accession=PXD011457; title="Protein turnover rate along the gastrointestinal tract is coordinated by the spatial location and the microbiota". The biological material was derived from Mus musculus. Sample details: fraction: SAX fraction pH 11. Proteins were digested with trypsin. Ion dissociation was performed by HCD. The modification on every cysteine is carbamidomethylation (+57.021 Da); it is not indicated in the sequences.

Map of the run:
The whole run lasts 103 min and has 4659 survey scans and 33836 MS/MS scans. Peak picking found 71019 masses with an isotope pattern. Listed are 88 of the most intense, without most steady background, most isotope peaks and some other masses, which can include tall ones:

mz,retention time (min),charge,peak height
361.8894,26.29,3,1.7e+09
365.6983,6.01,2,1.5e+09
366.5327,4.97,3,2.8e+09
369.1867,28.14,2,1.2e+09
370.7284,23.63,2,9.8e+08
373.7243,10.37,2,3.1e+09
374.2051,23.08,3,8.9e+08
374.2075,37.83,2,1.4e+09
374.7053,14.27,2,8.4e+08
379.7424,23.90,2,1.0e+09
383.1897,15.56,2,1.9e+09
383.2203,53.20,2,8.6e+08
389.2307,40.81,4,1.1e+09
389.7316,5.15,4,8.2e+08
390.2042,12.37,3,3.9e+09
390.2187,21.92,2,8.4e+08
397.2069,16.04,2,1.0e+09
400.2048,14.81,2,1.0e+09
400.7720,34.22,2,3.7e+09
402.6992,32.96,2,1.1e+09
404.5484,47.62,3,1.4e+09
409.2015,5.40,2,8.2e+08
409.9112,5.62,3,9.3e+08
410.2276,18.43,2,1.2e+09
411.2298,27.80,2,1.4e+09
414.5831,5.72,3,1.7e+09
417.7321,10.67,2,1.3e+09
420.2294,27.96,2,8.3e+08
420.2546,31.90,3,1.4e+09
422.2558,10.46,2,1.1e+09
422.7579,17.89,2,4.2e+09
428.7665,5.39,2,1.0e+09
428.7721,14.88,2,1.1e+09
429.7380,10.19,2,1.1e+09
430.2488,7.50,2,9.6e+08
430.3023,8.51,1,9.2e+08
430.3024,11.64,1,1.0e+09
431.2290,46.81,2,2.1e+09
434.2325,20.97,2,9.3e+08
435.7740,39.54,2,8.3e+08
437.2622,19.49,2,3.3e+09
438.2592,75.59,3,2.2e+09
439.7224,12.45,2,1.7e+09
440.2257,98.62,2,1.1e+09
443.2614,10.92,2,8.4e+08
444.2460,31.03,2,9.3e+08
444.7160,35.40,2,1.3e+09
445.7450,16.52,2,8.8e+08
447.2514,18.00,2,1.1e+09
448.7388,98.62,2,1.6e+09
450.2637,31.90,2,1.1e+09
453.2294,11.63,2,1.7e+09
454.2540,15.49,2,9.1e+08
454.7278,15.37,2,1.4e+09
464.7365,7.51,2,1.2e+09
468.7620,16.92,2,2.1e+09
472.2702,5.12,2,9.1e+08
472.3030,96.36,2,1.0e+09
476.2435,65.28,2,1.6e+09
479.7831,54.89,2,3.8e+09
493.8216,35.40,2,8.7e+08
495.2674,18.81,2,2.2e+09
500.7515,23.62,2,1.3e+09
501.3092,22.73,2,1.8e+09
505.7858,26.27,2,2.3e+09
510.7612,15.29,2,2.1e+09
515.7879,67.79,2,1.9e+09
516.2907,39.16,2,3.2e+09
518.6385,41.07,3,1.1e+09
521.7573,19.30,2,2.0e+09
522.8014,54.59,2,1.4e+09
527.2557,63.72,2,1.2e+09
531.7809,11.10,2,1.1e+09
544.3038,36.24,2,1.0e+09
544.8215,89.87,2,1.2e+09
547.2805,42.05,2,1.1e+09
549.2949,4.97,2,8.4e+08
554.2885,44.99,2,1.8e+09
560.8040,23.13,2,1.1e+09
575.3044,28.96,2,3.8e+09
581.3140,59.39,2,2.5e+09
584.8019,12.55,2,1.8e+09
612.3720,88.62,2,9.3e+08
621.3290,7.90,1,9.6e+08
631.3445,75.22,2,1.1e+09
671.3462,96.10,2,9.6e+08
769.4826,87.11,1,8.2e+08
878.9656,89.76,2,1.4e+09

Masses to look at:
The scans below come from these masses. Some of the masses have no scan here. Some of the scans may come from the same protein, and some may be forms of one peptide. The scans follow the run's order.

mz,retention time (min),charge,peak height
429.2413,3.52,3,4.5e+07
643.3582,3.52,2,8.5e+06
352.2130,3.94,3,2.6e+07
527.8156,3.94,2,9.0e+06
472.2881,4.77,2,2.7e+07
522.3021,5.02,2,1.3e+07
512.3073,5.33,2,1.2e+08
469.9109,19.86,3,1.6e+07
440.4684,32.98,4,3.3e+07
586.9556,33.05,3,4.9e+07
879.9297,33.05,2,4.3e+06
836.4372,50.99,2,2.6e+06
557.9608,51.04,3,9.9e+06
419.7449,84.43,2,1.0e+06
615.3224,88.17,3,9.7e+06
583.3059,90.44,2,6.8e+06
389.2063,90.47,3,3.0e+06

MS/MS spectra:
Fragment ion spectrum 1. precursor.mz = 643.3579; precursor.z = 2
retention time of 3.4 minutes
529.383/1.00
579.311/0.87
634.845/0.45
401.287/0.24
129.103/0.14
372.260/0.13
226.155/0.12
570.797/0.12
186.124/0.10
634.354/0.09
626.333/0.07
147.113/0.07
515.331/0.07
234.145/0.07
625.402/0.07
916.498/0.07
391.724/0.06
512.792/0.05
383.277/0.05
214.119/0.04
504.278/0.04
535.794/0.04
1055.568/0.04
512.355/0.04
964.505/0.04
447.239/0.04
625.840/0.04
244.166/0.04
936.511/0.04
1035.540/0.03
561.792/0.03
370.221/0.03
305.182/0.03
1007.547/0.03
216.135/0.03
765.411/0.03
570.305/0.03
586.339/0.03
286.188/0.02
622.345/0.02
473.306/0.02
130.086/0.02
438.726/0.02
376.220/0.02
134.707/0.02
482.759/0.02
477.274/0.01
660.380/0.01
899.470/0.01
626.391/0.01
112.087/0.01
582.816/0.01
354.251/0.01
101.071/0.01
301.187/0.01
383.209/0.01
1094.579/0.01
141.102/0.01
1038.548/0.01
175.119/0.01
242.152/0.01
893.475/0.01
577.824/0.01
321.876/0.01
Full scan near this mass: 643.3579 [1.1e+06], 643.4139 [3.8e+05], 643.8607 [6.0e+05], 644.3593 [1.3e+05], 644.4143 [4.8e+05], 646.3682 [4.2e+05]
Matched peaks: y1 147.113 | y2 234.145 | y3 305.182 | y4 376.220 | y5 504.278 | y6 660.380 | y8 916.498 | y10^2 586.339 | b2 214.119 | b3 370.221 | b5 626.333 | b6^2 391.724 | b10^2 570.305 | y1-18 129.103 | y1-17 130.086 | y2-18 216.135 | y8-17 899.470 | y9-17 1055.568 | y10-17^2 577.824 | b6-17 765.411 | b6-17^2 383.209 | b7-17 893.475 | b7-17^2 447.239 | b8-17 964.505 | b8-17^2 482.759 | b9-17 1035.540 | b10-17^2 561.792 | a2 186.124 | p-18^2 634.354 | p-17^2 634.845 | Imm-Q 101.071 | Imm-R-17 112.087
Ranked matches:
#1 NVRQQRQAASK (near certain, 99%)
From: Nuclear ubiquitous casein and cyclin-dependent kinase substrate 1 (Nucks1, Q80XU3)

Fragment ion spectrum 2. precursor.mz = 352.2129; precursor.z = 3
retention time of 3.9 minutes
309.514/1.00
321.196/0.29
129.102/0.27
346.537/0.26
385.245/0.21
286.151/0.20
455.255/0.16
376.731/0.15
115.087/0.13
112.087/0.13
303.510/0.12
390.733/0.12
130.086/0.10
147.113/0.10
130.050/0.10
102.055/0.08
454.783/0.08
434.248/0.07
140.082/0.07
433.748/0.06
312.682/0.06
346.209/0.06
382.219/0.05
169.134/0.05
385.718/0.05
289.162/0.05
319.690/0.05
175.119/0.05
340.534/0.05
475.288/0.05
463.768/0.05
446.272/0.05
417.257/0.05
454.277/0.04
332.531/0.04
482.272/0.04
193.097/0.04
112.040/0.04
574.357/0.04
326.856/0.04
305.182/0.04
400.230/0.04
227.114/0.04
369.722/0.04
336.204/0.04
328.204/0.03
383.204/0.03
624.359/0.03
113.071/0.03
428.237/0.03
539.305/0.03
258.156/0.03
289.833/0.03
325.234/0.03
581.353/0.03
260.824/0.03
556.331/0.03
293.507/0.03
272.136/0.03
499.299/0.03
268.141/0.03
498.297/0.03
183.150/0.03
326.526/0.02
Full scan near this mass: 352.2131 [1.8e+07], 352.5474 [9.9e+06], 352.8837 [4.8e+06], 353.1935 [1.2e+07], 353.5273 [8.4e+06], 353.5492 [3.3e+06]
Matched peaks: y1 147.113 | y3 417.257 | y6^2 385.245 | b1 130.050 | b2 286.151 | b3 383.204 | b4 482.272 | b5^2 319.690 | y1-18 129.102 | y1-17 130.086 | y3-17 400.230 | y4-17 556.331 | y5-17^2 328.204 | y6-17^2 376.731 | y7-17^2 454.783 | b2-18 268.141 | a1 102.055 | a2 258.156 | a4 454.277 | p-18^3 346.209 | p-17^3 346.537 | Imm-R-17 112.087
Ranked matches:
#1 [+42.0106]-SRPVRNRK (near certain, 99%)
From: Nuclear ubiquitous casein and cyclin-dependent kinase substrate 1 (Nucks1, Q80XU3)

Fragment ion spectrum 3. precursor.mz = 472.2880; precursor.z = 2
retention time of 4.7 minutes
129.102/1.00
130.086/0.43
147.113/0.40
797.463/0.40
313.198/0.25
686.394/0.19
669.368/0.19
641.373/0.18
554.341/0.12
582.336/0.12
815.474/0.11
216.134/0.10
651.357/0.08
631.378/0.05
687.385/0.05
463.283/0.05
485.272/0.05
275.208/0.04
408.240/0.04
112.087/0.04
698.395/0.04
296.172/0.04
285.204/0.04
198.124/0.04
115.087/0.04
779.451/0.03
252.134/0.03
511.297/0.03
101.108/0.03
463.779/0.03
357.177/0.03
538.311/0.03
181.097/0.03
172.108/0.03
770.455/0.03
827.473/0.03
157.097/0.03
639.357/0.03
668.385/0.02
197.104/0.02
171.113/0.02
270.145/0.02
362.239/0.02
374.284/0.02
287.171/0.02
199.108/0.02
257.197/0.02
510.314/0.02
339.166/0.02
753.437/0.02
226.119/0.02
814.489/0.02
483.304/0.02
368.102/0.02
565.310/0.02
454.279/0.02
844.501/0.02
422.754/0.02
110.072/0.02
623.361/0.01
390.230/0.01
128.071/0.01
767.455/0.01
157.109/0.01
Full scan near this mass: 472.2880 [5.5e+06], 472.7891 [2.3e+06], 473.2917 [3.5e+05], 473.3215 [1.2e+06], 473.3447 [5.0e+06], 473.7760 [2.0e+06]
Matched peaks: y1 147.113 | y2 275.208 | y3 362.239 | y6 631.378 | y8 844.501 | y8^2 422.754 | b2 157.097 | b3 313.198 | b5 511.297 | b6 582.336 | b7 669.368 | b8 797.463 | y1-17 130.086 | y2-18 257.197 | y7-17 770.455 | y8-17 827.473 | b3-17 296.172 | b6-17 565.310 | b7-18 651.357 | b8-18 779.451 | b8-18^2 390.230 | a2 129.102 | a3 285.204 | a5 483.304 | a6 554.341 | a7 641.373 | p-18^2 463.283 | p-17^2 463.779 | internal-PT-28 171.113 | internal-PT-18 181.097 | internal-SK-18 198.124 | internal-PT 199.108 | internal-SK 216.134 | internal-PTA-18 252.134 | internal-PTA 270.145 | internal-ASK 287.171 | internal-PTAS 357.177 | internal-PTASK 485.272 | Imm-K 101.108 | Imm-R-17 112.087
Ranked matches:
#1 VGRPTASKK (near certain, 99%)
From: Nuclear ubiquitous casein and cyclin-dependent kinase substrate 1 (Nucks1, Q80XU3)

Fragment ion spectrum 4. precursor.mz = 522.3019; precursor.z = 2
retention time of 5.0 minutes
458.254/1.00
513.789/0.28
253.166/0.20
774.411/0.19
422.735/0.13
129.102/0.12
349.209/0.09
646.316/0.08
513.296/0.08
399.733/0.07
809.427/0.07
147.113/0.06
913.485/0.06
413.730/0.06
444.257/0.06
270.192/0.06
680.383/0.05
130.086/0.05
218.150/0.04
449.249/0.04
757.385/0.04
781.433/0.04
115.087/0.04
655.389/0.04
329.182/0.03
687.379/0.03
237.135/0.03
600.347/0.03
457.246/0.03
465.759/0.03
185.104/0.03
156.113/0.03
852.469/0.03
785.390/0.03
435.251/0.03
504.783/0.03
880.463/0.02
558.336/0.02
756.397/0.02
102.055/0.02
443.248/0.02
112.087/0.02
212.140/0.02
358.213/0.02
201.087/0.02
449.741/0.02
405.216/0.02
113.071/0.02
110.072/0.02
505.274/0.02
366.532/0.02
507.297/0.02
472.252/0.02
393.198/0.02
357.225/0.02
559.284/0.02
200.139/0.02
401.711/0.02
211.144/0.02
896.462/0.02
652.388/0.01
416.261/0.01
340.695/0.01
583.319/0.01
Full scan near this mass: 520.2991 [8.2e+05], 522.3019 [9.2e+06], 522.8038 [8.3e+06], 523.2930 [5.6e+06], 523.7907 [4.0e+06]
Matched peaks: y1 147.113 | y2 218.150 | y5 600.347 | y6 687.379 | y7 774.411 | y8^2 465.759 | b2 270.192 | b3 357.225 | b4 444.257 | b6^2 349.209 | b7^2 413.730 | b8^2 449.249 | y1-18 129.102 | y1-17 130.086 | y2-18 200.139 | y3-18 329.182 | y5-17 583.319 | y7-18 756.397 | y7-17 757.385 | y8-17 913.485 | y8-17^2 457.246 | b2-17 253.166 | b6-17 680.383 | b6-17^2 340.695 | b7-17 809.427 | b7-17^2 405.216 | b8-17 880.463 | a4 416.261 | p-18^2 513.296 | p-17^2 513.789 | internal-EA 201.087 | Imm-E 102.055 | Imm-R-17 112.087
Ranked matches:
#1 IRSSPREAK (near certain, 99%)
From: Nuclear ubiquitous casein and cyclin-dependent kinase substrate 1 (Nucks1, Q80XU3)

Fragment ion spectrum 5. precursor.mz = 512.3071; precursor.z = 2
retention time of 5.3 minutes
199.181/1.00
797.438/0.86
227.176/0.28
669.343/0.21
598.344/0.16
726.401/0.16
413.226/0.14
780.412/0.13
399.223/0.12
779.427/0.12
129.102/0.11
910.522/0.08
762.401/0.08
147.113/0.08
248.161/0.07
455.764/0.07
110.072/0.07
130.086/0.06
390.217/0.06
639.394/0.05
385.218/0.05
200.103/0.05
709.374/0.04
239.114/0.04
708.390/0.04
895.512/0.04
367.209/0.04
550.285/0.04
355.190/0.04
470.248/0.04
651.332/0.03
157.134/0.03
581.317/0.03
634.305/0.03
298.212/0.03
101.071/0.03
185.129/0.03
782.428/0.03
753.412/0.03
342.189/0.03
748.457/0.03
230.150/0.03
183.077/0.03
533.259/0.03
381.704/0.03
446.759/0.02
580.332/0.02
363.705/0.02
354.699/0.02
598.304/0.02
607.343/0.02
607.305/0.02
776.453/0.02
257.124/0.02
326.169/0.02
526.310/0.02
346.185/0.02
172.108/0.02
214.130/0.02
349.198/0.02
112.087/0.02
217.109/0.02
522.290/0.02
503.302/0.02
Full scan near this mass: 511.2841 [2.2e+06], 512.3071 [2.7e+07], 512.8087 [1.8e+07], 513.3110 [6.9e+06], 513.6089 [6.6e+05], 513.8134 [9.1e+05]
Matched peaks: y1 147.113 | y2 248.161 | y3 385.218 | y5 598.344 | y6 726.401 | y6^2 363.705 | y7 797.438 | y7^2 399.223 | y8 910.522 | y8^2 455.764 | b2 227.176 | b3 298.212 | b6 639.394 | b7 776.453 | y1-18 129.102 | y1-17 130.086 | y2-18 230.150 | y3-18 367.209 | y5-18 580.332 | y5-17 581.317 | y6-18 708.390 | y6-17 709.374 | y6-18^2 354.699 | y6-17^2 355.190 | y7-18 779.427 | y7-17 780.412 | y7-18^2 390.217 | y8-18^2 446.759 | a2 199.181 | a7 748.457 | p-18^2 503.302 | internal-IA-28 157.134 | internal-AQ-28 172.108 | internal-IA 185.129 | internal-AQ 200.103 | internal-GR 214.130 | internal-HT 239.114 | internal-AQG 257.124 | internal-QGR 342.189 | internal-AQGR 413.226 | Imm-Q 101.071 | Imm-H 110.072 | Imm-R-17 112.087
Ranked matches:
#1 LIAQGRHTK (near certain, 99%)
From: Acyl-coenzyme A thioesterase 13 (Acot13, Q9CQR4)

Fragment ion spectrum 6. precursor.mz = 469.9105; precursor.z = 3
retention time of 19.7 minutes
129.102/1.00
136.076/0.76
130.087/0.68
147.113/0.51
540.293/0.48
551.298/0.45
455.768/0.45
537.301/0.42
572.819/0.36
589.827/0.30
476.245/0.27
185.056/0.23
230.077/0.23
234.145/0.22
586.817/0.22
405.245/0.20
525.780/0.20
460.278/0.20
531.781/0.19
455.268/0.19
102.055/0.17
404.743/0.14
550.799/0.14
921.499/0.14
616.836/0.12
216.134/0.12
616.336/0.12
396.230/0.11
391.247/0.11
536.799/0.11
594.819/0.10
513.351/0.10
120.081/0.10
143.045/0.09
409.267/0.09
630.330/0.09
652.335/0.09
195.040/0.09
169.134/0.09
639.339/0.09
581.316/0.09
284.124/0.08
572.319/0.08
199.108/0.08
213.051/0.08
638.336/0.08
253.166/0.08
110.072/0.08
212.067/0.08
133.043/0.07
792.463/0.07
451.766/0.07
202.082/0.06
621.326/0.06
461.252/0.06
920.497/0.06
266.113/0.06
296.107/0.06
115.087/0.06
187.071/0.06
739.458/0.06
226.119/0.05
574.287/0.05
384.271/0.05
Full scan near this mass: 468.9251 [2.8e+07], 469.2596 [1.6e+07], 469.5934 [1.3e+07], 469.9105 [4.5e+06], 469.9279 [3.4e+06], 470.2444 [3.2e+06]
Matched peaks: y1 147.113 | y4 513.351 | y7^2 460.278 | y8^2 540.293 | y9^2 589.827 | b2 230.077 | y1-18 129.102 | y1-17 130.087 | y6-17 739.458 | y7-17^2 451.766 | y8-17^2 531.781 | y9-17^2 581.316 | y10-17^2 638.336 | b2-18 212.067 | b2-17 213.051 | a2 202.082 | Imm-C(cam) 133.043 | Imm-Y 136.076
Ranked matches:
#1 DNVCYSRRPLK (near certain, 99%)
From: Large ribosomal subunit protein mL66 (Mrps18a, Q99N85)

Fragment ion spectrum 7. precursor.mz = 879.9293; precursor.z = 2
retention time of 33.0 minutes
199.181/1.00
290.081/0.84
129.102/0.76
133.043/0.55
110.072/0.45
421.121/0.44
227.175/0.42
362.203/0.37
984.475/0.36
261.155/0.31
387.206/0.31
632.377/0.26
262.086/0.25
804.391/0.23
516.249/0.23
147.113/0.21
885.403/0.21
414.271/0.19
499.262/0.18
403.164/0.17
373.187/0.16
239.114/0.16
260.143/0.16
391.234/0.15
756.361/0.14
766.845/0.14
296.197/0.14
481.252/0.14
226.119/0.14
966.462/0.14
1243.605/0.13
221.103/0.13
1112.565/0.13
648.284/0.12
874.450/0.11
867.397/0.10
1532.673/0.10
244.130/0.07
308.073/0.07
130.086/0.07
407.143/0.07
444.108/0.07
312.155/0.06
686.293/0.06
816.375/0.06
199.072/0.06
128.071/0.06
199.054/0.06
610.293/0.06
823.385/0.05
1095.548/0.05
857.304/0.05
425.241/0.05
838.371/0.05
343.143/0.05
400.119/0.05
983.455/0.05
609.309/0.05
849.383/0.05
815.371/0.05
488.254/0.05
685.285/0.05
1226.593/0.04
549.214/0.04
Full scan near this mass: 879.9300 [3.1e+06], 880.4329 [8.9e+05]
Matched peaks: y1 147.113 | y2 261.155 | y3 362.203 | y4 499.262 | y6 756.361 | y7 885.403 | y8 984.475 | y9 1112.565 | y10 1243.605 | y12 1532.673 | y12^2 766.845 | y13^2 823.385 | b2 227.175 | b3 387.206 | b4 516.249 | b7 874.450 | y1-18 129.102 | y1-17 130.086 | y2-17 244.130 | y4-18 481.252 | y5-18 609.309 | y5-17 610.293 | y7-18 867.397 | y8-18 966.462 | y9-17 1095.548 | y10-17 1226.593 | a2 199.181 | a4 488.254 | internal-HT-18 221.103 | internal-HT 239.114 | internal-MK 260.143 | internal-CE-28 262.086 | internal-CE 290.081 | internal-ICE 403.164 | internal-CEM 421.121 | internal-CEMK 549.214 | Imm-H 110.072 | Imm-C(cam) 133.043
Ranked matches:
#1 LICEMKVEEQHTNK (near certain, 99%)
From: Acyl-coenzyme A thioesterase 13 (Acot13, Q9CQR4)

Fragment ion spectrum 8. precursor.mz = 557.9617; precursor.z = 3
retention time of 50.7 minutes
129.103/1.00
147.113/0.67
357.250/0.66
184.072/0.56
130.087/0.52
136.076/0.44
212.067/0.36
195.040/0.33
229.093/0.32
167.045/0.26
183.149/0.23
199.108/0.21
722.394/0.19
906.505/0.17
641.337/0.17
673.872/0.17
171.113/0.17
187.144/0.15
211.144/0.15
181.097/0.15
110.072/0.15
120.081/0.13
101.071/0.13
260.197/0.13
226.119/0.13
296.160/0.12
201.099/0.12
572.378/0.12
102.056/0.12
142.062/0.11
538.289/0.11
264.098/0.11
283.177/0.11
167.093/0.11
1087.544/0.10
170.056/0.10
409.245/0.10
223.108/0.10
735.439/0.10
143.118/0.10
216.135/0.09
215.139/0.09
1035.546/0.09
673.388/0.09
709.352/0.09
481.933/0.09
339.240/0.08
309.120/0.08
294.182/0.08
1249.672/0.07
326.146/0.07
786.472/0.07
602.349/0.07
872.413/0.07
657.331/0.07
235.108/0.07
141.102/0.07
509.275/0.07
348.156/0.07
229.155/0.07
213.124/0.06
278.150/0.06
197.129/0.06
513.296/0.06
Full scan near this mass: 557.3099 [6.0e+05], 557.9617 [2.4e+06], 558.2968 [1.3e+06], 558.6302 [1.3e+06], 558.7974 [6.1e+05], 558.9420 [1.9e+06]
Matched peaks: y1 147.113 | y2 260.197 | y3 357.250 | y5 572.378 | y6 735.439 | y8 906.505 | y9 1035.546 | y11 1249.672 | y12^2 673.872 | y13^2 722.394 | y13^3 481.933 | b2 229.093 | b3 326.146 | y1-18 129.103 | y1-17 130.087 | y3-18 339.240 | y9-18^2 509.275 | b2-17 212.067 | b3-17 309.120 | a2 201.099 | internal-PPT-18 278.150 | internal-PPT 296.160 | internal-PPTL 409.245 | internal-PPTLE 538.289 | Imm-E 102.056 | Imm-Y 136.076
Ranked matches:
#1 NNPPTLEGNYSKPLK (near certain, 99%)
From: Serine/threonine-protein kinase 24 (Stk24, Q99KH8)

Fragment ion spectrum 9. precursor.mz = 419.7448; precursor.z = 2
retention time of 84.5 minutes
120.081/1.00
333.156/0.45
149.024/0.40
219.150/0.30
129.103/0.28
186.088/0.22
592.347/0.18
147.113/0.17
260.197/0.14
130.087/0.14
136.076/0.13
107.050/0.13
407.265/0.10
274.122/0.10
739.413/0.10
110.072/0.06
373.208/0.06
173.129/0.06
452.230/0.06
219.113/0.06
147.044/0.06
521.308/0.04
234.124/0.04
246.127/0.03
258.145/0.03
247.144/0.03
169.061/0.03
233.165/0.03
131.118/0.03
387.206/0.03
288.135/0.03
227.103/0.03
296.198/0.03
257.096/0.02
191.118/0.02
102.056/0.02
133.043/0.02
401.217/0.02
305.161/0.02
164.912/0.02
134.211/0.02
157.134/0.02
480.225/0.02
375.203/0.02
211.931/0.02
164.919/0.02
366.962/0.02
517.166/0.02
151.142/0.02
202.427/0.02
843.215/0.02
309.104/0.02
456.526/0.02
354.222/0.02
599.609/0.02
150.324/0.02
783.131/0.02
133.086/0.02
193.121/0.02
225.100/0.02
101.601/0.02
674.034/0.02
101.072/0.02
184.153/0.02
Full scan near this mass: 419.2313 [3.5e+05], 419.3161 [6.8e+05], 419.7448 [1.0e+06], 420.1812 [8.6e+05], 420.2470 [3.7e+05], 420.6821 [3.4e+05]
Matched peaks: y1 147.113 | y2 260.197 | y3 407.265 | y4 521.308 | y5 592.347 | y6 739.413 | b2 247.144 | y1-18 129.103 | y1-17 130.087 | a2 219.150 | internal-AN 186.088 | internal-FA-28 191.118 | internal-FA 219.113 | internal-FAN 333.156 | internal-NFL 375.203 | internal-FANF 480.225 | Imm-F 120.081
Ranked matches:
#1 VFANFLK (near certain, 99%)
From: Glucosaminyl-phosphatidylinositol-acyltransferase PIGW (Pigw, Q8C398)

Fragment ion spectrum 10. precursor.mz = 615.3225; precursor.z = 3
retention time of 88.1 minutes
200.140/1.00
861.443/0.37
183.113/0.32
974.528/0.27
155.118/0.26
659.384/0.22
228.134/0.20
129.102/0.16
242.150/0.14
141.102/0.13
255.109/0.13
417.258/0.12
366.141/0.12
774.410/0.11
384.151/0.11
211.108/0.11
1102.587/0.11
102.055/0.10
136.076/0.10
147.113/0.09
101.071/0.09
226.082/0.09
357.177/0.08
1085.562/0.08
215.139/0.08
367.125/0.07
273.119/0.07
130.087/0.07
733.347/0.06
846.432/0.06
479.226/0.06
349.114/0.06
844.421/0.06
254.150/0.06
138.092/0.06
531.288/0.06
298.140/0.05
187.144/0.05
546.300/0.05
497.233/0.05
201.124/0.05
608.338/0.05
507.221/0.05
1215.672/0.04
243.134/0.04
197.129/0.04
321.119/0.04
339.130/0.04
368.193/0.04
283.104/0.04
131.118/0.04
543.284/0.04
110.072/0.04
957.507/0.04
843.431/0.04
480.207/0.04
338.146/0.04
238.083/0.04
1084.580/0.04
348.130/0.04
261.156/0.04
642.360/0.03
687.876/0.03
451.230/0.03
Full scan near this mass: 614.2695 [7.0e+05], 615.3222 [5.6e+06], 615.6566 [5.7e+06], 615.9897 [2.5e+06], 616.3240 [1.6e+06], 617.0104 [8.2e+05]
Matched peaks: y1 147.113 | y2 261.156 | y3 417.258 | y4 546.300 | y5 659.384 | y6 774.410 | y7 861.443 | y8 974.528 | y9 1102.587 | y10 1215.672 | y10^2 608.338 | b2 228.134 | b3 357.177 | y1-18 129.102 | y1-17 130.087 | y5-17 642.360 | y7-18 843.431 | y7-17 844.421 | y8-17 957.507 | y9-18 1084.580 | y9-17 1085.562 | y9-17^2 543.284 | b2-17 211.108 | a2 200.140 | internal-LS-18 183.113 | internal-TL-28 187.144 | internal-TL-18 197.129 | internal-LS 201.124 | internal-TL 215.139 | internal-LQ 242.150 | internal-LE 243.134 | internal-NGT-18 255.109 | internal-NGT 273.119 | Imm-Q 101.071 | Imm-E 102.055
Ranked matches:
#1 NLENGTLQLSDLERNK (near certain, 99%)
From: Serine/threonine-protein kinase 24 (Stk24, Q99KH8)

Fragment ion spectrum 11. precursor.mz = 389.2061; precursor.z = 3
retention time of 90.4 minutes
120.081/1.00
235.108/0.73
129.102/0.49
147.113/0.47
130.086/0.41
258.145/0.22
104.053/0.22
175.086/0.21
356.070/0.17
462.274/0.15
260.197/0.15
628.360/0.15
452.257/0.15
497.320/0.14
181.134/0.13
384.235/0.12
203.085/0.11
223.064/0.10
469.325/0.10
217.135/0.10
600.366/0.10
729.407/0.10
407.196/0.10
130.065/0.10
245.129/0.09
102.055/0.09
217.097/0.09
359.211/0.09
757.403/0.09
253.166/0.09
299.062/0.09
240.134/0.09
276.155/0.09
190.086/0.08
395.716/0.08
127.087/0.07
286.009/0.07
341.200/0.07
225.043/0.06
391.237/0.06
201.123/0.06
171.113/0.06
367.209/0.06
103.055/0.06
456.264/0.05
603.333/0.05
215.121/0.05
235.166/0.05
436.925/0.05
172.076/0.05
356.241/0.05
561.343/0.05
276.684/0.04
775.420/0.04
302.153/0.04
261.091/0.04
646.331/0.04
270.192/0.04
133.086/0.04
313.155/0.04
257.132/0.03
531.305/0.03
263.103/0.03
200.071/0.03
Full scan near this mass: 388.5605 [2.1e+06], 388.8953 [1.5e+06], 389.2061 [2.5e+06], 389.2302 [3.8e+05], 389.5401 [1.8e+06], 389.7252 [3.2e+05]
Matched peaks: y1 147.113 | y2 276.155 | y3 407.196 | y6^2 395.716 | y7^2 452.257 | b2 263.103 | b5 646.331 | y1-18 129.102 | y1-17 130.086 | y2-18 258.145 | a2 235.108 | internal-ME 261.091 | internal-IR 270.192 | internal-IRN 384.235 | internal-IRNL 497.320 | internal-FIRN 531.305 | Imm-E 102.055 | Imm-M 104.053 | Imm-F 120.081
Ranked matches:
#1 DFIRNLMEK (near certain, 99%)
From: Calcium/calmodulin-dependent protein kinase type 1D (Camk1d, Q8BW96)

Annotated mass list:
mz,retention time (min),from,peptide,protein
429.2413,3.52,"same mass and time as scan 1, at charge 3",NVRQQRQAASK,Nucks1
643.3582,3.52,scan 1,NVRQQRQAASK,Nucks1
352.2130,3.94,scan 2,[+42.0106]-SRPVRNRK,Nucks1
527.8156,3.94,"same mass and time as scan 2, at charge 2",[+42.0106]-SRPVRNRK,Nucks1
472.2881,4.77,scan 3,VGRPTASKK,Nucks1
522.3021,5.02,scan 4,IRSSPREAK,Nucks1
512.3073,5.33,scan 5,LIAQGRHTK,Acot13
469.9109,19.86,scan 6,DNVCYSRRPLK,Mrps18a
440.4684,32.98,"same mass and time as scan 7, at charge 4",LICEMKVEEQHTNK,Acot13
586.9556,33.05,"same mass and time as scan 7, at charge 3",LICEMKVEEQHTNK,Acot13
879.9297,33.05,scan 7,LICEMKVEEQHTNK,Acot13
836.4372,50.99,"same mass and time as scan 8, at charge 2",NNPPTLEGNYSKPLK,Stk24
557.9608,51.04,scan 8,NNPPTLEGNYSKPLK,Stk24
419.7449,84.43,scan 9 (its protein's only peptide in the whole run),VFANFLK,Pigw (rests on one peptide)
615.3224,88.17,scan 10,NLENGTLQLSDLERNK,Stk24
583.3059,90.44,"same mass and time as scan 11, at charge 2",DFIRNLMEK,Camk1d
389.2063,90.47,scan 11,DFIRNLMEK,Camk1d

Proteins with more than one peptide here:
- Scans 1, 2, 3 and 4: 4 peptides of Nuclear ubiquitous casein and cyclin-dependent kinase substrate 1 (Nucks1, Q80XU3). These scans cover residues 2-9, 37-45, 88-98 and 189-197 of its 234 residues.
- Scans 5 and 7: 2 peptides of Acyl-coenzyme A thioesterase 13 (Acot13, Q9CQR4). These scans cover residues 38-51 and 128-136 of its 140 residues.
- Scans 8 and 10: 2 peptides of Serine/threonine-protein kinase 24 (Stk24, Q99KH8). These scans cover residues 234-248 and 336-351 of its 431 residues.